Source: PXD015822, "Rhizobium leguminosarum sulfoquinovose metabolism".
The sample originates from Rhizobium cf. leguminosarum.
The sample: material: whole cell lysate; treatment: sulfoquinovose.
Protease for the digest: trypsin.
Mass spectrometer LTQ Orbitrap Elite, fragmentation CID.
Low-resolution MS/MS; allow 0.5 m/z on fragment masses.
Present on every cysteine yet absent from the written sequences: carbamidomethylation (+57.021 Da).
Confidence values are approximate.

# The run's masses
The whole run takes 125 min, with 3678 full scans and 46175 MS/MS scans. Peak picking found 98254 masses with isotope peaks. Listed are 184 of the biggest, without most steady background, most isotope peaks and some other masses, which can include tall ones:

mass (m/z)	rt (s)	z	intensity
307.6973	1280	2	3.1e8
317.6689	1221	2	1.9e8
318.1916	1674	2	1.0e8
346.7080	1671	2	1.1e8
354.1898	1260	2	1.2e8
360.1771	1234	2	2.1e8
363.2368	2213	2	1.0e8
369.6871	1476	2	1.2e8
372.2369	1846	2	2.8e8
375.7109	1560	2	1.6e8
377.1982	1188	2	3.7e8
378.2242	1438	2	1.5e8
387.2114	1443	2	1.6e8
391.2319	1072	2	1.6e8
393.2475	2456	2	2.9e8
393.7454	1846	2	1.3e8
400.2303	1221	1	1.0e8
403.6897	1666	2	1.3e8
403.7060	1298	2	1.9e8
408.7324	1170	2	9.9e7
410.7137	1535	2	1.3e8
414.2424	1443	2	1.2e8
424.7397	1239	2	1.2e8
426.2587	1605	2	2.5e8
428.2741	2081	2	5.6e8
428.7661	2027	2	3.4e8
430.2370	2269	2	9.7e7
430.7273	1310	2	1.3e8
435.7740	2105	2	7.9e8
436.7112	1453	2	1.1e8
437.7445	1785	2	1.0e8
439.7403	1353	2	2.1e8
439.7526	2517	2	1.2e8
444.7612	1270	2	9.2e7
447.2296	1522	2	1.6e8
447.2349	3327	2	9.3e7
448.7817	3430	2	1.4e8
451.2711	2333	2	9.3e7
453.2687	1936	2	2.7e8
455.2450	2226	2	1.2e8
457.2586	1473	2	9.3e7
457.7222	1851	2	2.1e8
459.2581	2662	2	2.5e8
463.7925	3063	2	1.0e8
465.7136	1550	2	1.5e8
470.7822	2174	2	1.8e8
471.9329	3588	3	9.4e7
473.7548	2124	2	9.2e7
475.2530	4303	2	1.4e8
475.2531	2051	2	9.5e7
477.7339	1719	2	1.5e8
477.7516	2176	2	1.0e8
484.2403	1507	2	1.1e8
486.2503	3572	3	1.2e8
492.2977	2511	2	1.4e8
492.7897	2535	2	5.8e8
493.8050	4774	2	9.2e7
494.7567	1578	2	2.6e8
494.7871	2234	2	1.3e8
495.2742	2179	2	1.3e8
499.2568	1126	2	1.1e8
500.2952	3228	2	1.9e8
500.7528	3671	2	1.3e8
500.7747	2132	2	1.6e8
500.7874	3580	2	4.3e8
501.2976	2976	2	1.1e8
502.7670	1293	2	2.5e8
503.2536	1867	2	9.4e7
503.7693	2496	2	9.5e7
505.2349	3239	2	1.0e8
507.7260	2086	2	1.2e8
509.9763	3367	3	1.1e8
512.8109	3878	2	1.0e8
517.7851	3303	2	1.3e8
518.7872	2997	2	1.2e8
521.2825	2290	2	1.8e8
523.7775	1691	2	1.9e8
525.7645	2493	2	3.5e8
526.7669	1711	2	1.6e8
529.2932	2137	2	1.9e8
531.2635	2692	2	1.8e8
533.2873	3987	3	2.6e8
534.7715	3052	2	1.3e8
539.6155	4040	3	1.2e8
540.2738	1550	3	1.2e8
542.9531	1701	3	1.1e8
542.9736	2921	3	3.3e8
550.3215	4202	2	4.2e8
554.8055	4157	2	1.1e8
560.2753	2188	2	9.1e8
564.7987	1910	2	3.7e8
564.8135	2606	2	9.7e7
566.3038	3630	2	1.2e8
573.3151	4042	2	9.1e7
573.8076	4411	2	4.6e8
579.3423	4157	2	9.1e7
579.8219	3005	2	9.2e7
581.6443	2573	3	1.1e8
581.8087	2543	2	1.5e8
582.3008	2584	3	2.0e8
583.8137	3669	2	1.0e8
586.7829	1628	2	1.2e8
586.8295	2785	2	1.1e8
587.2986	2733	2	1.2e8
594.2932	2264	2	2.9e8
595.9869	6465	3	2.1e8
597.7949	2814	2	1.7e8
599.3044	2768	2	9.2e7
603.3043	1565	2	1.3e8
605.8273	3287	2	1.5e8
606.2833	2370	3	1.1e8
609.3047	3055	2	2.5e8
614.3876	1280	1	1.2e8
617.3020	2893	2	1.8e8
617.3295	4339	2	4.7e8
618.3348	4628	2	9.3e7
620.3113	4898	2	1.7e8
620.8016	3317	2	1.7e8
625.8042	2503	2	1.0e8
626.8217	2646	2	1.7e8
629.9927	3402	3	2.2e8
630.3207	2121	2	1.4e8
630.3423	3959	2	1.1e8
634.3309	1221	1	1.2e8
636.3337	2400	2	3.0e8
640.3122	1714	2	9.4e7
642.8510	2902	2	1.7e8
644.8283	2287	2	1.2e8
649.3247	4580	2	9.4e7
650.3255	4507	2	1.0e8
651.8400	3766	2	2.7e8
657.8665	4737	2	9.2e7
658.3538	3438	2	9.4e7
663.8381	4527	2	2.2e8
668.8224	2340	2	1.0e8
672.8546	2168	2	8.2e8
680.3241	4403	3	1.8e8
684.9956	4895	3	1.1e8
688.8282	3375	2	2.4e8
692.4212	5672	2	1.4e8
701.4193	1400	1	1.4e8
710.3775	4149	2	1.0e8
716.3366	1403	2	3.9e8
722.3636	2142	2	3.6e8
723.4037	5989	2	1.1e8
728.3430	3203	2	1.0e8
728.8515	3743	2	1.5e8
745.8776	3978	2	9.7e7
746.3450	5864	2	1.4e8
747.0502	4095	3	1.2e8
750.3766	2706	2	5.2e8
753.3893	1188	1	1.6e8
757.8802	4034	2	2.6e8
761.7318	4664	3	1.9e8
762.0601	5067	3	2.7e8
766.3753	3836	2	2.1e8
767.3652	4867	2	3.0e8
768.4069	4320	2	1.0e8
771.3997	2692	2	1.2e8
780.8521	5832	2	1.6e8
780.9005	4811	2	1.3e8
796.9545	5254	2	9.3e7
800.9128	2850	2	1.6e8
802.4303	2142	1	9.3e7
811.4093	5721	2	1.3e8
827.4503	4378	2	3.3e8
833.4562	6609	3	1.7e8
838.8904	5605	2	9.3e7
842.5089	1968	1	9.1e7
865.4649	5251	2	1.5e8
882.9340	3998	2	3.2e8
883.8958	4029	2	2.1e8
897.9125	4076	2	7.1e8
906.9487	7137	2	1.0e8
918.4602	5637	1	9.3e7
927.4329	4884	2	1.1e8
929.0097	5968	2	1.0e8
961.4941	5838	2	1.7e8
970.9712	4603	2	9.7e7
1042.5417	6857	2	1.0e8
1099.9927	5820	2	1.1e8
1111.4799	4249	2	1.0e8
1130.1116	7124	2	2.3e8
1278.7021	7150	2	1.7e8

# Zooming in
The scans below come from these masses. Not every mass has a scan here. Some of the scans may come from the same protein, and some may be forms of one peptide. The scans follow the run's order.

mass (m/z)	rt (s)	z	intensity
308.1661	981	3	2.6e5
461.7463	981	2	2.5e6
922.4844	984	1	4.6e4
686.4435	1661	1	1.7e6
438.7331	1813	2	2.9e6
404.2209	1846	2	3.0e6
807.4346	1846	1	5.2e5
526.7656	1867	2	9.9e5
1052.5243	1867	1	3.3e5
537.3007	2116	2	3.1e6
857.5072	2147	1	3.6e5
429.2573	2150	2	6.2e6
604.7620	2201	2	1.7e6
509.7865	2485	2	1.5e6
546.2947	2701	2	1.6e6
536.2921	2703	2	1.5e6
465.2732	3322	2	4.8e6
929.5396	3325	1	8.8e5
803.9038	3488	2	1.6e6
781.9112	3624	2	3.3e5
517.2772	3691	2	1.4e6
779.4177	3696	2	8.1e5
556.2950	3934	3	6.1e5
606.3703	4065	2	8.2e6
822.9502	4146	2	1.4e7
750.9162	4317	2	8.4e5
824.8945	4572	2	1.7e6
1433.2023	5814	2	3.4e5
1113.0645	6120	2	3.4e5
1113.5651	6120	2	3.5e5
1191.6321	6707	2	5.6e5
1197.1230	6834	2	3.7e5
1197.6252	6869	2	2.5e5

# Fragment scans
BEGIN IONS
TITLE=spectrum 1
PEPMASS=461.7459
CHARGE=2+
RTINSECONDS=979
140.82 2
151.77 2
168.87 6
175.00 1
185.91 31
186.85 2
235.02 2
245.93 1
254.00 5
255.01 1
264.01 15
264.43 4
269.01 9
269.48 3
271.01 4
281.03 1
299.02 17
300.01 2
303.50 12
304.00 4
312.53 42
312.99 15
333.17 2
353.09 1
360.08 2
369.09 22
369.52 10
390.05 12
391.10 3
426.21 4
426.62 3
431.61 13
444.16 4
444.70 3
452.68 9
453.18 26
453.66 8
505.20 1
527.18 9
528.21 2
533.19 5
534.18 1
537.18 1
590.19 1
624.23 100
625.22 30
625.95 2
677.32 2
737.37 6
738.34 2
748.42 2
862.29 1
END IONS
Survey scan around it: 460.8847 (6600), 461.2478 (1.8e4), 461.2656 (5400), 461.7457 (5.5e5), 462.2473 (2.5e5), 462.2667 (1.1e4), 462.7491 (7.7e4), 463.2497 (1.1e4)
Top candidate: ANLPHGSAR
Match probability: 0.99
From: Arginine biosynthesis bifunctional protein ArgJ (argJ, A0A179BS90, Rhizobium leguminosarum)
Ion assignments: 390.05 [y4]; 527.18 [y5 +H]; 264.01 [y5++]; 624.23 [y6 +P]; 312.53 [y6++]; 737.37 [y7 +L]; 369.09 [y7++]; 426.21 [y8++ +N]; 185.91 [b2 +AN]; 299.02 [b3 +L]; 533.19 [b5 +PH]; 748.42 [b8 +GSA]; 168.87 [b2-NH3]; 271.01 [a3]; 452.68 [p-H2O++]; 391.10 [y4 isotope]; 528.21 [y5 isotope]; 534.18 [b5 isotope]; 625.22 [y6 isotope]; 738.34 [y7 isotope]

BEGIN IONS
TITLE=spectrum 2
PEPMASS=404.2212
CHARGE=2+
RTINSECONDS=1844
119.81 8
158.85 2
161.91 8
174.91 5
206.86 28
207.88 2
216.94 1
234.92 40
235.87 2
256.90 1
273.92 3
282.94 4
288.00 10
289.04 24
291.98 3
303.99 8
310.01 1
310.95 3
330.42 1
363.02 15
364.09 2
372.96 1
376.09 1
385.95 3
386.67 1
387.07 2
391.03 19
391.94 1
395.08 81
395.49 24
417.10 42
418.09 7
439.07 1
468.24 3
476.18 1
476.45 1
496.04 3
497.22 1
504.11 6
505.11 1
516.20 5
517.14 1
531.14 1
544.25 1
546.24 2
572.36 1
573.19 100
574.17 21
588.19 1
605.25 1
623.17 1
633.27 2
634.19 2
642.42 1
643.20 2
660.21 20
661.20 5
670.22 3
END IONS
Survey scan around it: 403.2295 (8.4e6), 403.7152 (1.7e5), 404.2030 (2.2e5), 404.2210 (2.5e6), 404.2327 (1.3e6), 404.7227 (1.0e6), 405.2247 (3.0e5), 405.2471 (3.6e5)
Top candidate: FSGVLER
Match probability: 0.99
From: Arginine biosynthesis bifunctional protein ArgJ (argJ, A0A179BS90, Rhizobium leguminosarum)
Ion assignments: 174.91 [y1 +R]; 303.99 [y2 +E]; 417.10 [y3 +L]; 516.20 [y4 +V]; 573.19 [y5 +G]; 660.21 [y6 +S]; 234.92 [b2 +FS]; 291.98 [b3 +G]; 391.03 [b4 +V]; 504.11 [b5 +L]; 633.27 [b6 +E]; 273.92 [b3-H2O]; 206.86 [a2]; 363.02 [a4]; 395.08 [p-H2O++]; 391.94 [b4 isotope]; 418.09 [y3 isotope]; 505.11 [b5 isotope]; 517.14 [y4 isotope]; 574.17 [y5 isotope]; 661.20 [y6 isotope]

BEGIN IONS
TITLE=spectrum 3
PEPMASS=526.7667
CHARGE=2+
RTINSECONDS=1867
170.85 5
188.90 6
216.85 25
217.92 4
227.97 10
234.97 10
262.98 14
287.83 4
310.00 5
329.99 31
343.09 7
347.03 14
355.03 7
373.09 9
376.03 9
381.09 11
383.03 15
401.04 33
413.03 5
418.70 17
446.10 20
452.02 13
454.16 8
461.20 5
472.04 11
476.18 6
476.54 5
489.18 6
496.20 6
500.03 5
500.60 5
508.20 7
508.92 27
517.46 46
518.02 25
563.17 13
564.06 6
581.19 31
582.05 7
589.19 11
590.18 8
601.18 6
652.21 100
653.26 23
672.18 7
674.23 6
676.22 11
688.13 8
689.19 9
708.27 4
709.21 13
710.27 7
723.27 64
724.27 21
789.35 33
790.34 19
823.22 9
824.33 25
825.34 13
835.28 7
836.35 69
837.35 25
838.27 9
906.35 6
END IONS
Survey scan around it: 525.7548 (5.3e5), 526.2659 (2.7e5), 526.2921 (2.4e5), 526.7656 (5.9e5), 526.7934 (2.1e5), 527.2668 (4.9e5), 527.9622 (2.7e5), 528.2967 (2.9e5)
Top candidate: TDLAAEAYAK
Match probability: 0.99
From: ABC transporter substrate-binding protein (A4A59_32165, A0A154I9G8, Rhizobium leguminosarum)
Ion assignments: 381.09 [y3 +YAK]; 452.02 [y4 +A]; 581.19 [y5 +E]; 652.21 [y6 +A]; 723.27 [y7 +A]; 836.35 [y8 +L]; 418.70 [y8++]; 476.18 [y9++ +D]; 216.85 [b2 +TD]; 329.99 [b3 +L]; 401.04 [b4 +A]; 472.04 [b5 +A]; 601.18 [b6 +E]; 672.18 [b7 +A]; 835.28 [b8 +Y]; 906.35 [b9 +A]; 563.17 [y5-H2O]; 383.03 [b4-H2O]; 454.16 [b5-H2O]; 188.90 [a2]; 373.09 [a4]; 517.46 [p-H2O++]; 582.05 [y5 isotope]; 653.26 [y6 isotope]; 724.27 [y7 isotope]; 837.35 [y8 isotope]

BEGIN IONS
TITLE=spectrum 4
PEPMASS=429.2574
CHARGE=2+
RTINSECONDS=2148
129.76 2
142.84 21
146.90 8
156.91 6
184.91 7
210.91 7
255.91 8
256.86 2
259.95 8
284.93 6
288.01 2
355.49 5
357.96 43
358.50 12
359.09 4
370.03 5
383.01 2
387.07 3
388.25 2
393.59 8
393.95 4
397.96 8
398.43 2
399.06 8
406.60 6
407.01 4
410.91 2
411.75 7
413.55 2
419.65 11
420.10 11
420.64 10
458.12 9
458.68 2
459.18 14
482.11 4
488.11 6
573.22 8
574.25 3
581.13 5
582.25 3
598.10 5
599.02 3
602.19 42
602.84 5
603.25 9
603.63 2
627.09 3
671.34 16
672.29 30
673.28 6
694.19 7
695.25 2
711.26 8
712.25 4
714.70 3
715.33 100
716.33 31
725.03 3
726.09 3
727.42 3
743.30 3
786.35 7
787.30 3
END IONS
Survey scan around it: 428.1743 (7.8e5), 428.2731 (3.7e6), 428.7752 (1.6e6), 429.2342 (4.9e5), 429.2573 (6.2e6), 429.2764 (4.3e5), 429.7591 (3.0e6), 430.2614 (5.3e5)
Top candidate: AALNEVLK
Match probability: 0.99
From: Arginine biosynthesis bifunctional protein ArgJ (argJ, A0A179BS90, Rhizobium leguminosarum)
Ion assignments: 146.90 [y1 +K]; 259.95 [y2 +L]; 488.11 [y4 +EV]; 602.19 [y5 +N]; 715.33 [y6 +L]; 357.96 [y6++]; 786.35 [y7 +A]; 393.59 [y7++]; 142.84 [b2 +AA]; 255.91 [b3 +L]; 370.03 [b4 +N]; 598.10 [b6 +EV]; 711.26 [b7 +L]; 482.11 [b5-NH3]; 581.13 [b6-NH3]; 694.19 [b7-NH3]; 420.10 [p-H2O++]; 695.25 [b7-NH3 isotope]; 712.25 [b7 isotope]; 716.33 [y6 isotope]; 787.30 [y7 isotope]

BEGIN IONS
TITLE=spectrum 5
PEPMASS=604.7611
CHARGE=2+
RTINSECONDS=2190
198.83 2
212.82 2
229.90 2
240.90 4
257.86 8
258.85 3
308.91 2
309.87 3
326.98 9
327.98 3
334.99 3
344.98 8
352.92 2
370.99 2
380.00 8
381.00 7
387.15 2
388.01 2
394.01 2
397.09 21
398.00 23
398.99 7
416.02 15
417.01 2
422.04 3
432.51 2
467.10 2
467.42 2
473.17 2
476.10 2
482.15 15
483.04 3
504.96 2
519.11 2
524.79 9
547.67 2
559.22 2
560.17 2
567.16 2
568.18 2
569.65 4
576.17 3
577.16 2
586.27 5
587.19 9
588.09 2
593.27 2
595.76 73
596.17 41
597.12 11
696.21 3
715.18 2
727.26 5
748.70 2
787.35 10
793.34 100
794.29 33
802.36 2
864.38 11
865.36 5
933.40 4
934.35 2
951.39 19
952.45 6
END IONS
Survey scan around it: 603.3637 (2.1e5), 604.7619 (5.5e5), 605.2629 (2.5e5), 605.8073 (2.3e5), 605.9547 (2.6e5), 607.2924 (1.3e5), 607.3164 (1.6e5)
Top candidate: CPSAPVDFCR
Match probability: 0.99
From: Arginine biosynthesis bifunctional protein ArgJ (argJ, A0A179BS90, Rhizobium leguminosarum)
Ion assignments: 334.99 [y2 +CR]; 482.15 [y3 +F]; 696.21 [y5 +VD]; 793.34 [y6 +P]; 397.09 [y6++]; 864.38 [y7 +A]; 951.39 [y8 +S]; 524.79 [y9++ +P]; 257.86 [b2 +CP]; 344.98 [b3 +S]; 416.02 [b4 +A]; 727.26 [b7 +PVD]; 933.40 [y8-H2O]; 326.98 [b3-H2O]; 398.00 [b4-H2O]; 595.76 [p-H2O++]; 398.99 [b4-H2O isotope]; 417.01 [b4 isotope]; 483.04 [y3 isotope]; 794.29 [y6 isotope]; 865.36 [y7 isotope]; 952.45 [y8 isotope]

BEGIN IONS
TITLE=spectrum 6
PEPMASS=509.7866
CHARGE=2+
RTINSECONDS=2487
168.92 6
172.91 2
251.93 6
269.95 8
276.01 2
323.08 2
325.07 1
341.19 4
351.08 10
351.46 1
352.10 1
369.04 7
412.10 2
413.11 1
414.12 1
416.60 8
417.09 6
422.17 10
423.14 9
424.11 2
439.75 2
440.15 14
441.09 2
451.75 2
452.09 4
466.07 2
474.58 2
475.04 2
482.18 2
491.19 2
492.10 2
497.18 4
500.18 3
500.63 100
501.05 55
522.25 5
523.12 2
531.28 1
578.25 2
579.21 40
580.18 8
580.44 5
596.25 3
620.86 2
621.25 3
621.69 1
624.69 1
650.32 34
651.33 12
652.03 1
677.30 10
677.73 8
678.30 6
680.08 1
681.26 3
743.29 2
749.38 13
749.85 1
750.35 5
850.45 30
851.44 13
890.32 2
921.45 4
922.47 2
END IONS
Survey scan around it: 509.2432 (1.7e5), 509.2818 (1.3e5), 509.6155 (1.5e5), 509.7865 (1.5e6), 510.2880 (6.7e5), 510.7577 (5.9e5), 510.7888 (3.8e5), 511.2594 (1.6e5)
Top candidate: PATVAGVFTR
Match probability: 0.99
From: Arginine biosynthesis bifunctional protein ArgJ (argJ, A0A179BS90, Rhizobium leguminosarum)
Ion assignments: 423.14 [y3 +FTR]; 522.25 [y4 +V]; 579.21 [y5 +G]; 650.32 [y6 +A]; 749.38 [y7 +V]; 850.45 [y8 +T]; 921.45 [y9 +A]; 168.92 [b2 +PA]; 269.95 [b3 +T]; 369.04 [b4 +V]; 440.15 [b5 +A]; 497.18 [b6 +G]; 596.25 [b7 +V]; 743.29 [b8 +F]; 416.60 [y8-H2O++]; 251.93 [b3-H2O]; 351.08 [b4-H2O]; 422.17 [b5-H2O]; 578.25 [b7-H2O]; 341.19 [a4]; 500.63 [p-H2O++]; 424.11 [y3 isotope]; 441.09 [b5 isotope]; 523.12 [y4 isotope]; 580.18 [y5 isotope]; 651.33 [y6 isotope]; 851.44 [y8 isotope]; 922.47 [y9 isotope]

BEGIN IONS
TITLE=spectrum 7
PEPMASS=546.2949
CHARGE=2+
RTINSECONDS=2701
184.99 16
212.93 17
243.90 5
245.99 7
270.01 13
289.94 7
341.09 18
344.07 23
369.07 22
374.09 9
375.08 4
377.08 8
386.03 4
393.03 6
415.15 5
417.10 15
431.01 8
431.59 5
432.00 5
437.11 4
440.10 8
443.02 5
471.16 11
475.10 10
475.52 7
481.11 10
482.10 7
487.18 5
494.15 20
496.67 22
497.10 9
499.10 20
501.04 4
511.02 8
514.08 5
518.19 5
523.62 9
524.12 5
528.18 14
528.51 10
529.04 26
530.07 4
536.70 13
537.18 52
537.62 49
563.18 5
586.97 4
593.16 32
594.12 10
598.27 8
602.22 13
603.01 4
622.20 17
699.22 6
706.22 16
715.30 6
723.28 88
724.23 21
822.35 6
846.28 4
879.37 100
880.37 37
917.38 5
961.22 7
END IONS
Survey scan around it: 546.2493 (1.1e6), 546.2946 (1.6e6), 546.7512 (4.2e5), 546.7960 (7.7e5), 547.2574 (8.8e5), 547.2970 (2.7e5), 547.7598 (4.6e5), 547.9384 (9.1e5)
Top candidate: VLGVTQGFDR
Match probability: 0.99
From: Putative pyruvate, phosphate dikinase regulatory protein (A4A59_07530, A0A154IRJ8, Rhizobium leguminosarum)
Ion assignments: 289.94 [y2 +DR]; 437.11 [y3 +F]; 494.15 [y4 +G]; 622.20 [y5 +Q]; 723.28 [y6 +T]; 822.35 [y7 +V]; 879.37 [y8 +G]; 440.10 [y8++]; 496.67 [y9++ +L]; 212.93 [b2 +VL]; 270.01 [b3 +G]; 369.07 [b4 +V]; 598.27 [b6 +TQ]; 917.38 [b9 +GFD]; 706.22 [y6-NH3]; 184.99 [a2]; 341.09 [a4]; 537.18 [p-H2O++]; 724.23 [y6 isotope]; 880.37 [y8 isotope]

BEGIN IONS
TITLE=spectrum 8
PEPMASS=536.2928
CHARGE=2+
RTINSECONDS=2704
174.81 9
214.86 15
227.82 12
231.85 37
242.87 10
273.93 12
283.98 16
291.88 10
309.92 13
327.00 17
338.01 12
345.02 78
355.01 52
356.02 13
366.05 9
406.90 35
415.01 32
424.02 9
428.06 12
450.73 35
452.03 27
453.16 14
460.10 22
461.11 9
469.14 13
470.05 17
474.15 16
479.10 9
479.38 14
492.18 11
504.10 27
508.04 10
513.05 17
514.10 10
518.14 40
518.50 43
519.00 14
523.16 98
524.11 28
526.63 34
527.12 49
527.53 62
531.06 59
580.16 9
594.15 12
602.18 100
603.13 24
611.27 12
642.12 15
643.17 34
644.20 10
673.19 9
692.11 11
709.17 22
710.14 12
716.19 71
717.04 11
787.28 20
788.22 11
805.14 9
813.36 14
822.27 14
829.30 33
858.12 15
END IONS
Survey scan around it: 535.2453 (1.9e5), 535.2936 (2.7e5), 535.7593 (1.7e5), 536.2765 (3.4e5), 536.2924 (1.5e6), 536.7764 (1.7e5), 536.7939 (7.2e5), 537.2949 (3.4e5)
Top candidate: ELLNAGEIGR
Match probability: 0.99
From: 4,5-dihydroxyphthalate dehydrogenase (B5P46_31800, A0A4Q1TEU1, Rhizobium leguminosarum)
Ion assignments: 231.85 [y2 +GR]; 345.02 [y3 +I]; 474.15 [y4 +E]; 531.06 [y5 +G]; 602.18 [y6 +A]; 716.19 [y7 +N]; 829.30 [y8 +L]; 415.01 [y8++]; 242.87 [b2 +EL]; 356.02 [b3 +L]; 470.05 [b4 +N]; 338.01 [b3-H2O]; 452.03 [b4-H2O]; 523.16 [b5-H2O]; 580.16 [b6-H2O]; 709.17 [b7-H2O]; 822.27 [b8-H2O]; 527.12 [p-H2O++]; 603.13 [y6 isotope]; 717.04 [y7 isotope]

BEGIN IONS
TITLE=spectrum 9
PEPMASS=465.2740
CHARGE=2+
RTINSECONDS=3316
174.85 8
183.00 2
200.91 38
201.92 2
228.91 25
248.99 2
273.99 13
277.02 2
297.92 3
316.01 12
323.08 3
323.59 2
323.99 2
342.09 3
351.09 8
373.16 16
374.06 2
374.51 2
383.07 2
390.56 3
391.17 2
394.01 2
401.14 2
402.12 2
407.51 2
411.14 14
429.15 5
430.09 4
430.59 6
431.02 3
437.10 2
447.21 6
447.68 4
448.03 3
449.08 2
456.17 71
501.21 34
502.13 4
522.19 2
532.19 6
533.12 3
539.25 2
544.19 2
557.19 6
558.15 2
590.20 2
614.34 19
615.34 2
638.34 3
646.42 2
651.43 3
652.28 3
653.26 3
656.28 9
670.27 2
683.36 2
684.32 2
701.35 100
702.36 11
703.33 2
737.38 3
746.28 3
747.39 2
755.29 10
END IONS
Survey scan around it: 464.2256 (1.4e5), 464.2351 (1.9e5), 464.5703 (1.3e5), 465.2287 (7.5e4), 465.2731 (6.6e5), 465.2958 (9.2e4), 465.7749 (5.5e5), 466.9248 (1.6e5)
Top candidate: DLSLQVVR
Match probability: 0.99
From: Arginine biosynthesis bifunctional protein ArgJ (argJ, A0A179BS90, Rhizobium leguminosarum)
Ion assignments: 273.99 [y2 +VR]; 373.16 [y3 +V]; 501.21 [y4 +Q]; 614.34 [y5 +L]; 701.35 [y6 +S]; 351.09 [y6++]; 228.91 [b2 +DL]; 316.01 [b3 +S]; 429.15 [b4 +L]; 557.19 [b5 +Q]; 656.28 [b6 +V]; 755.29 [b7 +V]; 684.32 [y6-NH3]; 411.14 [b4-H2O]; 638.34 [b6-H2O]; 737.38 [b7-H2O]; 200.91 [a2]; 456.17 [p-H2O++]; 374.06 [y3 isotope]; 502.13 [y4 isotope]; 558.15 [b5 isotope]; 615.34 [y5 isotope]; 702.36 [y6 isotope]

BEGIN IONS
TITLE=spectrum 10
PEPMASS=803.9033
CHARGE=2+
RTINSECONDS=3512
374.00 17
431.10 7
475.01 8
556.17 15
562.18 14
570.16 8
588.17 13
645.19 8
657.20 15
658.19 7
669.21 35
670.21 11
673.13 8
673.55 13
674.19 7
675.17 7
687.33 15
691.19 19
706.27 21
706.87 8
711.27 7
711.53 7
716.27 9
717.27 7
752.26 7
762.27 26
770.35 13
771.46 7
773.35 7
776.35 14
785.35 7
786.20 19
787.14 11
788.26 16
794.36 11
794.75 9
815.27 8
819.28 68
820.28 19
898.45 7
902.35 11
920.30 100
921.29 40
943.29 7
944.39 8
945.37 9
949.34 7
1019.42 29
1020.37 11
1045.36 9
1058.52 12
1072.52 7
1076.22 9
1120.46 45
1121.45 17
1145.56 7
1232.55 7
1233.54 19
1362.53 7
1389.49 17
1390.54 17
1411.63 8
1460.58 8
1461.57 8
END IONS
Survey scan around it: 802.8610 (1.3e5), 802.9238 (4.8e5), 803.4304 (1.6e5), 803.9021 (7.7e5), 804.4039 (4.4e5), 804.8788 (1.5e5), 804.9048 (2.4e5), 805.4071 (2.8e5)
Top candidate: MLEITVTGAESDAAAK
Match probability: 0.99
From: a variant or close relative of Arginine biosynthesis bifunctional protein ArgJ (argJ, A0A179BS90, Rhizobium leguminosarum)
Ion assignments: 475.01 [y5]; 562.18 [y6 +S]; 691.19 [y7 +E]; 762.27 [y8 +A]; 819.28 [y9 +G]; 920.30 [y10 +T]; 1019.42 [y11 +V]; 1120.46 [y12 +T]; 1233.54 [y13 +I]; 1362.53 [y14 +E]; 374.00 [b3 +MLE]; 588.17 [b5 +IT]; 687.33 [b6 +V]; 788.26 [b7 +T]; 1045.36 [b10 +GAE]; 1389.49 [b14]; 1460.58 [b15 +A]; 902.35 [y10-H2O]; 570.16 [b5-H2O]; 669.21 [b6-H2O]; 770.35 [b7-H2O]; 898.45 [b9-H2O]; 794.75 [p-H2O++]; 670.21 [b6-H2O isotope]; 771.46 [b7-H2O isotope]; 820.28 [y9 isotope]; 921.29 [y10 isotope]; 1020.37 [y11 isotope]; 1121.45 [y12 isotope]; 1390.54 [b14 isotope]; 1461.57 [b15 isotope]

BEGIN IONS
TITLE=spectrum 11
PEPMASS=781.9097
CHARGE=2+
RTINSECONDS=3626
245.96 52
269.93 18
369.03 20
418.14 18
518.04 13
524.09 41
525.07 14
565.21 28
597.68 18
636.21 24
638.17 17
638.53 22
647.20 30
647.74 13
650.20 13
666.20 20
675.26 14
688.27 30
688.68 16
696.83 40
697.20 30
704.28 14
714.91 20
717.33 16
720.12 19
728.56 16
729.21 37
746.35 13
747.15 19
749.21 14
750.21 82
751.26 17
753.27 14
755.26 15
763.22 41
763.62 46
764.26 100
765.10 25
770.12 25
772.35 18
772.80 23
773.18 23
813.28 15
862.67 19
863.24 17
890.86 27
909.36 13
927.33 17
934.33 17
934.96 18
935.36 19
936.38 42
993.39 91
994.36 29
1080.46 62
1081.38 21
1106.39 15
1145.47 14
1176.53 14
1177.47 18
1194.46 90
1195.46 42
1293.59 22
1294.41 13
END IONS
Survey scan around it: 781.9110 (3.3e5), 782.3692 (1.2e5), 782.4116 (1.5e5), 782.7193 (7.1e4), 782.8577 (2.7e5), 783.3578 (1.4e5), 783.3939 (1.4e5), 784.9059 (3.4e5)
Top candidate: AVVVNSGN(deam)ANAFTGLK
Match probability: 0.70
Not ruled out: AVVVNSGNAN(deam)AFTGLK (0.25)
From: Arginine biosynthesis bifunctional protein ArgJ (argJ, A0A179BS90, Rhizobium leguminosarum)
Ion assignments, taking the likeliest candidate: 418.14 [y4]; 565.21 [y5 +F]; 636.21 [y6 +A]; 750.21 [y7 +N]; 936.38 [y9 +N(deam)A]; 993.39 [y10 +G]; 1080.46 [y11 +S]; 1194.46 [y12 +N]; 597.68 [y12++]; 1293.59 [y13 +V]; 647.20 [y13++]; 696.83 [y14++ +V]; 746.35 [y15++ +V]; 369.03 [b4]; 813.28 [b9]; 927.33 [b10 +N]; 1145.47 [b12 +AF]; 1177.47 [y12-NH3]; 909.36 [b10-H2O]; 772.80 [p-H2O++]; 751.26 [y7 isotope]; 994.36 [y10 isotope]; 1081.38 [y11 isotope]; 1195.46 [y12 isotope]; 1294.41 [y13 isotope]

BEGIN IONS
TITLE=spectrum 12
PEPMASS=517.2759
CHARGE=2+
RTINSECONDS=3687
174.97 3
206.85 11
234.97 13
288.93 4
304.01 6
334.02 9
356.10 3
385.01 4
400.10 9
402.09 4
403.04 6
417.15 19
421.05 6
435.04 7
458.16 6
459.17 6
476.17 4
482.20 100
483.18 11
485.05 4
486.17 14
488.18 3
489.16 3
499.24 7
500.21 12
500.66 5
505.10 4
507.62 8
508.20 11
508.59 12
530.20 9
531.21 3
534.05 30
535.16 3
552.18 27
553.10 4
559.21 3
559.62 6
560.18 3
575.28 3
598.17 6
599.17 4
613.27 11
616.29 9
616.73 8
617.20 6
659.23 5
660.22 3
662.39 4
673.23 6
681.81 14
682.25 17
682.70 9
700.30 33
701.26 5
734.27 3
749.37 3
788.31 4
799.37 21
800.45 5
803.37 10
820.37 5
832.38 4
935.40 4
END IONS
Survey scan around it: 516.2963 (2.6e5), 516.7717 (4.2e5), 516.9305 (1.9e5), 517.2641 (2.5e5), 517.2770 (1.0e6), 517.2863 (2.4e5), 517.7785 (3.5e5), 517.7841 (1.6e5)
Top candidate: SFVSMPPLR
Match probability: 0.99
From: Arginine biosynthesis bifunctional protein ArgJ (argJ, A0A179BS90, Rhizobium leguminosarum)
Ion assignments: 174.97 [y1 +R]; 482.20 [y4 +PPL]; 613.27 [y5 +M]; 700.30 [y6 +S]; 799.37 [y7 +V]; 400.10 [y7++]; 234.97 [b2 +SF]; 334.02 [b3 +V]; 421.05 [b4 +S]; 552.18 [b5 +M]; 682.25 [y6-H2O]; 403.04 [b4-H2O]; 534.05 [b5-H2O]; 508.20 [p-H2O++]; 483.18 [y4 isotope]; 535.16 [b5-H2O isotope]; 553.10 [b5 isotope]; 701.26 [y6 isotope]; 800.45 [y7 isotope]

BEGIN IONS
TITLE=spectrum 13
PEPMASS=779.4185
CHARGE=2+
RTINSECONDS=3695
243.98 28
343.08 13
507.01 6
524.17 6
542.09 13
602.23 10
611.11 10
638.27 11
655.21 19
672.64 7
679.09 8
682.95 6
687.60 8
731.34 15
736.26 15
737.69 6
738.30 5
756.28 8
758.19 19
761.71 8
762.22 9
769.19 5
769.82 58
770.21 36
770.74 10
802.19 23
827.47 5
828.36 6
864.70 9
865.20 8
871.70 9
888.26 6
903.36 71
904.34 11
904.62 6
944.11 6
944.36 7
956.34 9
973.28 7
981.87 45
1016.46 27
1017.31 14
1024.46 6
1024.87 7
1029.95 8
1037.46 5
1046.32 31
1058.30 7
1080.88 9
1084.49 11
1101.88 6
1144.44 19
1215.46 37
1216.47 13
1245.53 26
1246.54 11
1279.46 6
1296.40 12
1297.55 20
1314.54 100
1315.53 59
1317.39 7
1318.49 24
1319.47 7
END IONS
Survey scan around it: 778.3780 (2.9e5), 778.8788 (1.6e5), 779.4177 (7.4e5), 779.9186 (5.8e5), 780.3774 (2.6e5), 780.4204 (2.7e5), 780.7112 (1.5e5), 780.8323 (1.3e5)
Top candidate: VNVTQITAEQMVPK
Match probability: 0.99
From: ABC transporter substrate-binding protein (A4A59_32165, A0A154I9G8, Rhizobium leguminosarum)
Ion assignments: 243.98 [y2 +PK]; 343.08 [y3 +V]; 602.23 [y5 +QM]; 731.34 [y6 +E]; 802.19 [y7 +A]; 903.36 [y8 +T]; 1016.46 [y9 +I]; 1144.44 [y10 +Q]; 1245.53 [y11 +T]; 672.64 [y12++ +V]; 542.09 [b5]; 655.21 [b6 +I]; 756.28 [b7 +T]; 827.47 [b8 +A]; 956.34 [b9 +E]; 1084.49 [b10 +Q]; 1215.46 [b11 +M]; 1314.54 [b12 +V]; 524.17 [b5-H2O]; 638.27 [b6-NH3]; 738.30 [b7-H2O]; 1297.55 [b12-NH3]; 770.21 [p-H2O++]; 904.34 [y8 isotope]; 1017.31 [y9 isotope]; 1216.47 [b11 isotope]; 1246.54 [y11 isotope]; 1315.53 [b12 isotope]

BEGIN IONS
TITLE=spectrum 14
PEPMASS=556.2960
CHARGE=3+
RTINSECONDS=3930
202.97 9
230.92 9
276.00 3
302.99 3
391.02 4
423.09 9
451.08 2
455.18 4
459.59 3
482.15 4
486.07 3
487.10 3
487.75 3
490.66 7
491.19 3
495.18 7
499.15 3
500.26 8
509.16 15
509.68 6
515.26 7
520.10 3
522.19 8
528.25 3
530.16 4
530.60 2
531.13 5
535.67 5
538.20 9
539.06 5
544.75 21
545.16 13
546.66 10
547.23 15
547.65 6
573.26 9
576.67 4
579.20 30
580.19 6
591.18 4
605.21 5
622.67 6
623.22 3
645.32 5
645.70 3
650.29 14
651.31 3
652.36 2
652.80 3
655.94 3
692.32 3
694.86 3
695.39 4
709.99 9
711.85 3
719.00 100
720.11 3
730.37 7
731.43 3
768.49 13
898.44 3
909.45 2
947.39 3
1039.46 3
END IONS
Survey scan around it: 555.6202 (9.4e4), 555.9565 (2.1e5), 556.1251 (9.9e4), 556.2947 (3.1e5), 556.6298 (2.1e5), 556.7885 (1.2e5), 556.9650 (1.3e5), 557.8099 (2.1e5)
Compared with scan 6, the neutral mass is about 648.31 Da heavier. Recurring here: that scan's y3, y4, y5 and y6.
Top candidate: MVFDRPATVAGVFTR
Match probability: 0.99
From: Arginine biosynthesis bifunctional protein ArgJ (argJ, A0A179BS90, Rhizobium leguminosarum)
Ion assignments: 276.00 [y2 +TR]; 423.09 [y3 +F]; 522.19 [y4 +V]; 579.20 [y5 +G]; 650.29 [y6 +A]; 645.32 [y12++]; 719.00 [y13++ +F]; 768.49 [y14++ +V]; 230.92 [b2 +MV]; 459.59 [b8++]; 509.16 [b9++ +V]; 544.75 [b10++ +A]; 573.26 [b11++ +G]; 709.99 [y13-H2O++]; 500.26 [b9-H2O++]; 202.97 [a2]; 580.19 [y5 isotope]; 651.31 [y6 isotope]

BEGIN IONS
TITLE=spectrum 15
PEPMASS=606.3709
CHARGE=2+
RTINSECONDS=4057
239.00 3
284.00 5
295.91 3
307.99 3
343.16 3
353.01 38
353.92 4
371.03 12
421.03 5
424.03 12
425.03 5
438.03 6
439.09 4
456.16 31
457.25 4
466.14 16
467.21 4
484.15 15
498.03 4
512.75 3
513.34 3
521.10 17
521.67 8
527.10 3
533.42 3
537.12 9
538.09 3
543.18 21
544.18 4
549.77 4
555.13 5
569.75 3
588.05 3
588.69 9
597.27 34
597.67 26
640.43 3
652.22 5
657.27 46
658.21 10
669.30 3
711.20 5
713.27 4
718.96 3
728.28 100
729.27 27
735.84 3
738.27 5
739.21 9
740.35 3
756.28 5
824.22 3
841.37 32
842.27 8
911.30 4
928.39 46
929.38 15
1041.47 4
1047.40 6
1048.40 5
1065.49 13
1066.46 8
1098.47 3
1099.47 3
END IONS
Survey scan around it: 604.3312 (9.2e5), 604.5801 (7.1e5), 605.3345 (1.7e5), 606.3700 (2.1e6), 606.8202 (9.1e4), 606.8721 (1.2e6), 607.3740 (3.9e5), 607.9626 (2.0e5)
Top candidate: IGLSIANSPLVK
Match probability: 0.99
From: Arginine biosynthesis bifunctional protein ArgJ (argJ, A0A179BS90, Rhizobium leguminosarum)
Ion assignments: 456.16 [y4]; 543.18 [y5 +S]; 657.27 [y6 +N]; 728.28 [y7 +A]; 841.37 [y8 +I]; 928.39 [y9 +S]; 1041.47 [y10 +L]; 521.10 [y10++]; 1098.47 [y11 +G]; 549.77 [y11++]; 284.00 [b3 +IGL]; 371.03 [b4 +S]; 484.15 [b5 +I]; 555.13 [b6 +A]; 669.30 [b7 +N]; 756.28 [b8 +S]; 1065.49 [b11 +PLV]; 711.20 [y7-NH3]; 911.30 [y9-NH3]; 353.01 [b4-H2O]; 466.14 [b5-H2O]; 537.12 [b6-H2O]; 652.22 [b7-NH3]; 738.27 [b8-H2O]; 739.21 [b8-NH3]; 1047.40 [b11-H2O]; 343.16 [a4]; 597.27 [p-H2O++]; 353.92 [b4-H2O isotope]; 457.25 [y4 isotope]; 467.21 [b5-H2O isotope]; 538.09 [b6-H2O isotope]; 544.18 [y5 isotope]; 658.21 [y6 isotope]; 729.27 [y7 isotope]; 740.35 [b8-NH3 isotope]; 842.27 [y8 isotope]; 929.38 [y9 isotope]; 1066.46 [b11 isotope]; 1099.47 [y11 isotope]

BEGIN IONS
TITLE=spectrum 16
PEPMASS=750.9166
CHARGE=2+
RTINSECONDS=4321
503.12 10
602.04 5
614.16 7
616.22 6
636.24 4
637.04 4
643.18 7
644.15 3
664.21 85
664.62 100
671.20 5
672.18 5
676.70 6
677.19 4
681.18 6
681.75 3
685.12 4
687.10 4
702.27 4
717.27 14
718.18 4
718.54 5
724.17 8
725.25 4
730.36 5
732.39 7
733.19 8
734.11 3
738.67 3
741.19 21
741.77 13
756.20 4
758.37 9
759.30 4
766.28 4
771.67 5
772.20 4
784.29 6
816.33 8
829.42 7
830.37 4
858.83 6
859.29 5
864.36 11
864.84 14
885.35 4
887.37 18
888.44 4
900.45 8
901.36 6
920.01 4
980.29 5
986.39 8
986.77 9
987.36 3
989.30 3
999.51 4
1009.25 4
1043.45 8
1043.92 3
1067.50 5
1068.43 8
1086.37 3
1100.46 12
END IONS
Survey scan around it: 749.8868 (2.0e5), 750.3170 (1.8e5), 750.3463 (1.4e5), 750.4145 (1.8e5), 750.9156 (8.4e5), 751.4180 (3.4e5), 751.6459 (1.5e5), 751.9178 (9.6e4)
Top candidate: SAEIGGVAVTIN(deam)GIAK
Match probability: 0.85
From: Arginine biosynthesis bifunctional protein ArgJ (argJ, A0A179BS90, Rhizobium leguminosarum)
Ion assignments: 503.12 [y5]; 616.22 [y6 +I]; 717.27 [y7 +T]; 816.33 [y8 +V]; 887.37 [y9 +A]; 986.39 [y10 +V]; 1043.45 [y11 +G]; 1100.46 [y12 +G]; 614.16 [b7]; 685.12 [b8 +A]; 784.29 [b9 +V]; 885.35 [b10 +T]; 766.28 [b9-H2O]; 741.77 [p-H2O++]; 718.18 [y7 isotope]; 888.44 [y9 isotope]

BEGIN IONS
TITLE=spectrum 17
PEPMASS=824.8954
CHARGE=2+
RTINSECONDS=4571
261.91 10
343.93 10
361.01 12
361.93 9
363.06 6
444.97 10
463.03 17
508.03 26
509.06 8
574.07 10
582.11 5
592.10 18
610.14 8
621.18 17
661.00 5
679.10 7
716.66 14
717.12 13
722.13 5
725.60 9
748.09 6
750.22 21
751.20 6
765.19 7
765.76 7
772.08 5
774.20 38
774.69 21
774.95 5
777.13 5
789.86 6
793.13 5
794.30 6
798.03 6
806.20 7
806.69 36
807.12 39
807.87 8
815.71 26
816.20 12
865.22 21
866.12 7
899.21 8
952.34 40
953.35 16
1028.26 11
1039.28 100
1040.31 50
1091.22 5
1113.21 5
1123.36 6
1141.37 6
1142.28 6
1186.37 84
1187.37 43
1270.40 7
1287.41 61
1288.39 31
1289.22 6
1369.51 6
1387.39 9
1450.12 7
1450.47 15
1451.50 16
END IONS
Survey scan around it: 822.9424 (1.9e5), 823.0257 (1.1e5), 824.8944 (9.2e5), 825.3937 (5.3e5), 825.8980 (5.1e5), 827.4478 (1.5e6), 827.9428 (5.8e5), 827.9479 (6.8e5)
Top candidate: TPYTFSSDELFVSR
Match probability: 0.99
From: ABC transporter substrate-binding protein (A4A59_32165, A0A154I9G8, Rhizobium leguminosarum)
Ion assignments: 261.91 [y2 +SR]; 361.01 [y3 +V]; 508.03 [y4 +F]; 621.18 [y5 +L]; 750.22 [y6 +E]; 865.22 [y7 +D]; 952.34 [y8 +S]; 1039.28 [y9 +S]; 1186.37 [y10 +F]; 1287.41 [y11 +T]; 1450.47 [y12 +Y]; 725.60 [y12++]; 774.20 [y13++ +P]; 463.03 [b4]; 610.14 [b5 +F]; 899.21 [b8 +SSD]; 1028.26 [b9 +E]; 1141.37 [b10 +L]; 1387.39 [b12 +FV]; 716.66 [y12-H2O++]; 765.19 [y13-H2O++]; 343.93 [b3-H2O]; 444.97 [b4-H2O]; 592.10 [b5-H2O]; 679.10 [b6-H2O]; 1123.36 [b10-H2O]; 1369.51 [b12-H2O]; 582.11 [a5]; 815.71 [p-H2O++]; 509.06 [y4 isotope]; 751.20 [y6 isotope]; 866.12 [y7 isotope]; 953.35 [y8 isotope]; 1040.31 [y9 isotope]; 1187.37 [y10 isotope]; 1451.50 [y12 isotope]

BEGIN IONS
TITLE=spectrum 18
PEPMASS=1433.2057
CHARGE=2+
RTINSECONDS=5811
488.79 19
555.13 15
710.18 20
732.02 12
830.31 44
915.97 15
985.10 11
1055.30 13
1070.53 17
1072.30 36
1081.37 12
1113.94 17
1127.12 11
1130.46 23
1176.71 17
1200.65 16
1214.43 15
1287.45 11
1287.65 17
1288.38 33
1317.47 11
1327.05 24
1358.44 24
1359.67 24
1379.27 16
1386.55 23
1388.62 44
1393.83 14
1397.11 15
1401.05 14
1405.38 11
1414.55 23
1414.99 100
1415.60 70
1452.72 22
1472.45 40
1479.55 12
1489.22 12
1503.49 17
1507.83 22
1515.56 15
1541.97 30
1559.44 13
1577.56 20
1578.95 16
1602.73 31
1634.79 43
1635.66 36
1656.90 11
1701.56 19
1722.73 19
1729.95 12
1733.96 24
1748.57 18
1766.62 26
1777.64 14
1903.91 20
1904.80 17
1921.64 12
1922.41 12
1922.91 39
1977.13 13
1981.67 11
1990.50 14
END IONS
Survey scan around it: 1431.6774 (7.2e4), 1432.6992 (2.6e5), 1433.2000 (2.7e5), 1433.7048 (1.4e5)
Top candidate: SAAAAVGCAENEVYLASTGVIGEPLDATK selected as M+1
Match probability: 0.90
From: Arginine biosynthesis bifunctional protein ArgJ (argJ, A0A179BS90, Rhizobium leguminosarum)
Ion assignments: 830.31 [y8]; 1200.65 [y12]; 1287.65 [y13 +S]; 1358.44 [y14 +A]; 1634.79 [y16 +YL]; 1733.96 [y17 +V]; 1977.13 [y19 +NE]; 1577.56 [b16]; 1921.64 [b20]; 1748.57 [b18-NH3]; 1903.91 [b20-H2O]; 1635.66 [y16 isotope]

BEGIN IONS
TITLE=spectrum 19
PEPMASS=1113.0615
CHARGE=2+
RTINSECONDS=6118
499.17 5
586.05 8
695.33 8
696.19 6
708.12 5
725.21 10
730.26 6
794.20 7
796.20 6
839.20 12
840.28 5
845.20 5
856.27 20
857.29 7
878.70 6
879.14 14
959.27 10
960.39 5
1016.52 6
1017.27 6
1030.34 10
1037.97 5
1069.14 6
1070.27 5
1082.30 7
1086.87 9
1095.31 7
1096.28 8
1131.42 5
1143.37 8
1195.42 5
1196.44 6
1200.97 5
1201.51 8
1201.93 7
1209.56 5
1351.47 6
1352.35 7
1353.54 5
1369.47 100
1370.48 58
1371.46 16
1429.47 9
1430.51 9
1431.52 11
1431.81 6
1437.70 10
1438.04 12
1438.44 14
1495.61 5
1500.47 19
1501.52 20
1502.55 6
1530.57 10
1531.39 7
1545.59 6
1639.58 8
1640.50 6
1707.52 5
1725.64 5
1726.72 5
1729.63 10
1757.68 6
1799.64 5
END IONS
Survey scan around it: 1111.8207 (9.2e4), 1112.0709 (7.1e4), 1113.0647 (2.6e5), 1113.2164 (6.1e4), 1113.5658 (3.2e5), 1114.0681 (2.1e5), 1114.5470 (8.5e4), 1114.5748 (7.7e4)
Top candidate: VVNIADLMPELANDGSPNSLR
Match probability: 0.90
From: 4,5-dihydroxyphthalate dehydrogenase (B5P46_31800, A0A4Q1TEU1, Rhizobium leguminosarum)
Ion assignments: 586.05 [y5]; 730.26 [y7 +GS]; 845.20 [y8 +D]; 959.27 [y9 +N]; 1030.34 [y10 +A]; 1143.37 [y11 +L]; 1369.47 [y13 +PE]; 1500.47 [y14 +M]; 1799.64 [y17 +ADL]; 725.21 [b7]; 856.27 [b8 +M]; 1082.30 [b10 +PE]; 1195.42 [b11 +L]; 1495.61 [b14 +AND]; 1639.58 [b16 +GS]; 1351.47 [y13-H2O]; 708.12 [b7-NH3]; 839.20 [b8-NH3]; 840.28 [b8-NH3 isotope]; 857.29 [b8 isotope]; 960.39 [y9 isotope]; 1370.48 [y13 isotope]; 1501.52 [y14 isotope]; 1640.50 [b16 isotope]

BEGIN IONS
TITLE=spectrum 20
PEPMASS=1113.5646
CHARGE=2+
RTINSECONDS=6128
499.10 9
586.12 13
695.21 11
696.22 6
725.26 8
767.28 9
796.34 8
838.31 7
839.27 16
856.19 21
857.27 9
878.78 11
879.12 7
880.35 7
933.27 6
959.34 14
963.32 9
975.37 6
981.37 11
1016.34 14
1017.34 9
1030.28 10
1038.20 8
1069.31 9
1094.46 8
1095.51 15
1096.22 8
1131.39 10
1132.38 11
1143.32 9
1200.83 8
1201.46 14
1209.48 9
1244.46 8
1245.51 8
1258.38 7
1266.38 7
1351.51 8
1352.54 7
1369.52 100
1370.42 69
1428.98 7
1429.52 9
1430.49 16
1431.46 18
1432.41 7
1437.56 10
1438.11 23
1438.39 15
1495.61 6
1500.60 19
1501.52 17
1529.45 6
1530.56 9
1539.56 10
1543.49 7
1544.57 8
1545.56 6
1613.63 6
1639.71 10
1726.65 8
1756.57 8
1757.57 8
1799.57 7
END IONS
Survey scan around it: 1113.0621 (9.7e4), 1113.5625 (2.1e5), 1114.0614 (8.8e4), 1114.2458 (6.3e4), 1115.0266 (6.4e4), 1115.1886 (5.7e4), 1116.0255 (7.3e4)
Top candidate: VVNIADLMPELANDGSPNSLR selected as M+1
Match probability: 0.90
From: 4,5-dihydroxyphthalate dehydrogenase (B5P46_31800, A0A4Q1TEU1, Rhizobium leguminosarum)
Ion assignments: 586.12 [y5]; 959.34 [y9]; 1030.28 [y10 +A]; 1143.32 [y11 +L]; 1369.52 [y13 +PE]; 1500.60 [y14 +M]; 1613.63 [y15 +L]; 725.26 [b7]; 856.19 [b8 +M]; 1495.61 [b14]; 1639.71 [b16 +GS]; 1351.51 [y13-H2O]; 838.31 [b8-H2O]; 839.27 [b8-NH3]; 857.27 [b8 isotope]; 1370.42 [y13 isotope]; 1501.52 [y14 isotope]

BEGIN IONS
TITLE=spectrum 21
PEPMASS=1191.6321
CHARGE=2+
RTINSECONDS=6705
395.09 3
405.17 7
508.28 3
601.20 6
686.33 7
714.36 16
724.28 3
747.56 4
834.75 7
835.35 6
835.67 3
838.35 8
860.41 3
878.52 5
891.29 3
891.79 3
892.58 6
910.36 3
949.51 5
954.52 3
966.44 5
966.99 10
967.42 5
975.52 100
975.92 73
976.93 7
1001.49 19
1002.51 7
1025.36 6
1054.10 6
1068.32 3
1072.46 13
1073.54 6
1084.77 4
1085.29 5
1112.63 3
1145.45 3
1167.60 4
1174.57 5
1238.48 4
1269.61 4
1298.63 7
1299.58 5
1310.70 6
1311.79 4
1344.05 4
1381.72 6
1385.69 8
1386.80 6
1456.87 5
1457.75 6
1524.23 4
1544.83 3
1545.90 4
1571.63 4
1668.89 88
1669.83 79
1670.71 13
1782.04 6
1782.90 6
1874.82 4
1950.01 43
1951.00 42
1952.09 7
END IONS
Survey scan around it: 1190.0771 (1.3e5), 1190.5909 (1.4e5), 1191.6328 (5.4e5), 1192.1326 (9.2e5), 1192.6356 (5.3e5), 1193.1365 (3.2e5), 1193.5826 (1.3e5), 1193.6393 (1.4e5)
Top candidate: IYGVPALPDASIIAYNTDLFTK
Match probability: 0.99
From: ABC transporter substrate-binding protein (A4A59_32165, A0A154I9G8, Rhizobium leguminosarum)
Ion assignments: 395.09 [y3 +FTK]; 508.28 [y4 +L]; 724.28 [y6 +TD]; 838.35 [y7 +N]; 1001.49 [y8 +Y]; 1072.46 [y9 +A]; 1298.63 [y11 +II]; 1385.69 [y12 +S]; 1456.87 [y13 +A]; 1571.63 [y14 +D]; 1668.89 [y15 +P]; 1950.01 [y18 +PAL]; 975.52 [y18++]; 601.20 [b6]; 714.36 [b7 +L]; 1310.70 [b13]; 1381.72 [b14 +A]; 1544.83 [b15 +Y]; 1874.82 [b18 +NTD]; 1167.60 [y10-H2O]; 405.17 [a4]; 686.33 [a7]; 966.99 [y18-H2O++ or y18-NH3++]; 1002.51 [y8 isotope]; 1073.54 [y9 isotope]; 1299.58 [y11 isotope]; 1311.79 [b13 isotope]; 1386.80 [y12 isotope]; 1545.90 [b15 isotope]; 1669.83 [y15 isotope]; 1951.00 [y18 isotope]

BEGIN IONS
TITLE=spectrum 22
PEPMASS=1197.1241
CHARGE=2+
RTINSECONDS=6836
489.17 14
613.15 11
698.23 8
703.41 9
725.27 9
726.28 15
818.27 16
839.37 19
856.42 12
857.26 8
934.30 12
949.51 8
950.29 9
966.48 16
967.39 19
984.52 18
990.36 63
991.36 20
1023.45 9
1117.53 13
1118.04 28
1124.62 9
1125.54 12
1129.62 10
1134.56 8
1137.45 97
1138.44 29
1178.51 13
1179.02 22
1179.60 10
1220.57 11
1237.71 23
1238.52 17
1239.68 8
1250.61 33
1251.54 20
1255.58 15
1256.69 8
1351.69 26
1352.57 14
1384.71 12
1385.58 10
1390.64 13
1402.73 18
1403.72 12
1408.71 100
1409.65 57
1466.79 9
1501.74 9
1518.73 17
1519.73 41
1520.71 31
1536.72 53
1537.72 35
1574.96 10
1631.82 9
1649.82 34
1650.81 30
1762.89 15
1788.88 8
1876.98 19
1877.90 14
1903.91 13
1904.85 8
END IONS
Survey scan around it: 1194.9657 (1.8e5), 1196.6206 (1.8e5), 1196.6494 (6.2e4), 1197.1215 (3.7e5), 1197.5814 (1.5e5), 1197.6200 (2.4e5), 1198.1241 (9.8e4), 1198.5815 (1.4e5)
Top candidate: TGPFLNLIQGTIFGDDVDGTIAK selected as M+1
Match probability: 0.99
From: ABC transporter substrate-binding protein (A4A59_32165, A0A154I9G8, Rhizobium leguminosarum)
Ion assignments: 489.17 [y5]; 703.41 [y7 +VD]; 818.27 [y8 +D]; 990.36 [y10 +GD]; 1137.45 [y11 +F]; 1250.61 [y12 +I]; 1351.69 [y13 +T]; 1408.71 [y14 +G]; 1536.72 [y15 +Q]; 1649.82 [y16 +I]; 1762.89 [y17 +L]; 1876.98 [y18 +N]; 1118.04 [y21++ +PFL]; 856.42 [b8]; 984.52 [b9 +Q]; 1255.58 [b12 +GTI]; 1402.73 [b13 +F]; 1788.88 [b17]; 1903.91 [b18 +D]; 1390.64 [y14-H2O]; 1518.73 [y15-H2O]; 1519.73 [y15-NH3]; 1631.82 [y16-H2O]; 725.27 [b7-H2O]; 726.28 [b7-NH3]; 839.37 [b8-NH3]; 966.48 [b9-H2O]; 1023.45 [b10-H2O]; 1124.62 [b11-H2O]; 1125.54 [b11-NH3]; 1237.71 [b12-H2O]; 1384.71 [b13-H2O]; 857.26 [b8 isotope]; 991.36 [y10 isotope]; 1138.44 [y11 isotope]; 1238.52 [b12-H2O isotope]; 1251.54 [y12 isotope]; 1256.69 [b12 isotope]; 1352.57 [y13 isotope]; 1385.58 [b13-H2O isotope]; 1403.72 [b13 isotope]; 1409.65 [y14 isotope]; 1520.71 [y15-NH3 isotope]; 1537.72 [y15 isotope]; 1650.81 [y16 isotope]; 1877.90 [y18 isotope]; 1904.85 [b18 isotope]

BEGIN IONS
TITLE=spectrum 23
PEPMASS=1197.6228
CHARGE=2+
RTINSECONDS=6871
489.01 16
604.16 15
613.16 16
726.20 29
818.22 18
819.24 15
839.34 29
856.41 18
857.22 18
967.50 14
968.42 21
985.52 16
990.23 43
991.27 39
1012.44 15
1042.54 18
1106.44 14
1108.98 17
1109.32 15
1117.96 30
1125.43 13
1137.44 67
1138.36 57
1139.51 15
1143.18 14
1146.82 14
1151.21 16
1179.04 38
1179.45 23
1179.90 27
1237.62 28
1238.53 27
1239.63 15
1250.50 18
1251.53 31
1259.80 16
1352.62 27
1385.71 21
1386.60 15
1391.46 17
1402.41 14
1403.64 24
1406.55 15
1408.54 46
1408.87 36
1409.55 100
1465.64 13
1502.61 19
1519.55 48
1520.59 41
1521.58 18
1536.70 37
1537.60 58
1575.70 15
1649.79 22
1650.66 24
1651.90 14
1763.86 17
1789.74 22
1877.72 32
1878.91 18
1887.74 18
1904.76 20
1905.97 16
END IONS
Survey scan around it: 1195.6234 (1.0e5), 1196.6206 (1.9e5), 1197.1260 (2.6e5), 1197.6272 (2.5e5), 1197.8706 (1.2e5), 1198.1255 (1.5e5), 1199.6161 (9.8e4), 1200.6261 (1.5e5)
Top candidate: TGPFLN(deam)LIQGTIFGDDVDGTIAK selected as M+1
Match probability: 0.70
Not ruled out: TGPFLNLIQ(deam)GTIFGDDVDGTIAK selected as M+1 (0.20)
From: ABC transporter substrate-binding protein (A4A59_32165, A0A154I9G8, Rhizobium leguminosarum)
Ion assignments, taking the likeliest candidate: 489.01 [y5]; 604.16 [y6 +D]; 818.22 [y8 +DV]; 990.23 [y10 +GD]; 1137.44 [y11 +F]; 1250.50 [y12 +I]; 1408.54 [y14 +GT]; 1536.70 [y15 +Q]; 1649.79 [y16 +I]; 1877.72 [y18 +N(deam)L]; 1117.96 [y21++ +PFL]; 1146.82 [y22++ +G]; 985.52 [b9]; 1042.54 [b10 +G]; 1403.64 [b13 +TIF]; 1575.70 [b15 +GD]; 1789.74 [b17 +DV]; 1904.76 [b18 +D]; 1391.46 [y14-NH3]; 613.16 [b6-H2O]; 726.20 [b7-H2O]; 839.34 [b8-H2O]; 967.50 [b9-H2O]; 968.42 [b9-NH3]; 1125.43 [b11-H2O]; 1385.71 [b13-H2O]; 1887.74 [b18-NH3]; 1138.36 [y11 isotope]; 1650.66 [y16 isotope]; 1878.91 [y18 isotope]

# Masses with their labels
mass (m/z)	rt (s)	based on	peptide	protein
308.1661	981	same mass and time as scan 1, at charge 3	ANLPHGSAR	argJ
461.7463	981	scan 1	ANLPHGSAR	argJ
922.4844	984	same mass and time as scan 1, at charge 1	ANLPHGSAR	argJ
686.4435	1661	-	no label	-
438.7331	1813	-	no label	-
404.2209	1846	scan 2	FSGVLER	argJ
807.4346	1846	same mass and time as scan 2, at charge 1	FSGVLER	argJ
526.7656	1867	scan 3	TDLAAEAYAK	ABC transporter substrate-binding protein (A0A154I9G8)
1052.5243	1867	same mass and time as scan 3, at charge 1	TDLAAEAYAK	ABC transporter substrate-binding protein (A0A154I9G8)
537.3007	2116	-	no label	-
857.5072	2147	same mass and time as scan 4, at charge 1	AALNEVLK	argJ
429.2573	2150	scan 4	AALNEVLK	argJ
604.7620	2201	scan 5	CPSAPVDFCR	argJ
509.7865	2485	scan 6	PATVAGVFTR	argJ
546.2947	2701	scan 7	VLGVTQGFDR	Putative pyruvate, phosphate dikinase regulatory protein (A0A154IRJ8)
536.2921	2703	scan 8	ELLNAGEIGR	4,5-dihydroxyphthalate dehydrogenase (A0A4Q1TEU1)
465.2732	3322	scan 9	DLSLQVVR	argJ
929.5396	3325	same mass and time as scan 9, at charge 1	DLSLQVVR	argJ
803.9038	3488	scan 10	MLEITVTGAESDAAAK	a variant or close relative of argJ
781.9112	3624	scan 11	AVVVNSGN(deam)ANAFTGLK (site uncertain)	argJ
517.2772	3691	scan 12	SFVSMPPLR	argJ
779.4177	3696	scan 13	VNVTQITAEQMVPK	ABC transporter substrate-binding protein (A0A154I9G8)
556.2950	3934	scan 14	MVFDRPATVAGVFTR	argJ
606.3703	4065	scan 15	IGLSIANSPLVK	argJ
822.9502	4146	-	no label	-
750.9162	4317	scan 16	SAEIGGVAVTIN(deam)GIAK	argJ
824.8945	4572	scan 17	TPYTFSSDELFVSR	ABC transporter substrate-binding protein (A0A154I9G8)
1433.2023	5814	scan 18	SAAAAVGCAENEVYLASTGVIGEPLDATK selected as M+1	argJ
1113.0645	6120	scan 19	VVNIADLMPELANDGSPNSLR	4,5-dihydroxyphthalate dehydrogenase (A0A4Q1TEU1)
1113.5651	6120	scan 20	VVNIADLMPELANDGSPNSLR selected as M+1	4,5-dihydroxyphthalate dehydrogenase (A0A4Q1TEU1)
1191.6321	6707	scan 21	IYGVPALPDASIIAYNTDLFTK	ABC transporter substrate-binding protein (A0A154I9G8)
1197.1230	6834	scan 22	TGPFLNLIQGTIFGDDVDGTIAK selected as M+1	ABC transporter substrate-binding protein (A0A154I9G8)
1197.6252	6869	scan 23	TGPFLN(deam)LIQGTIFGDDVDGTIAK selected as M+1 (uncertain)	ABC transporter substrate-binding protein (A0A154I9G8)

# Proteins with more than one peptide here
- Scans 1, 2, 4, 5, 6, 9, 10, 11, 12, 14, 15, 16 and 18: 13 peptides of Arginine biosynthesis bifunctional protein ArgJ (argJ, A0A179BS90, Rhizobium leguminosarum) or of its close relatives.
- Scans 3, 13, 17, 21, 22 and 23: 5 peptides of ABC transporter substrate-binding protein (A4A59_32165, A0A154I9G8, Rhizobium leguminosarum). These scans cover residues 52-65, 125-146, 338-347 and 364-400 of its 415 residues.
- Scans 8, 19 and 20: 2 peptides of 4,5-dihydroxyphthalate dehydrogenase (B5P46_31800, A0A4Q1TEU1, Rhizobium leguminosarum). These scans cover residues 140-149 and 402-422 of its 425 residues.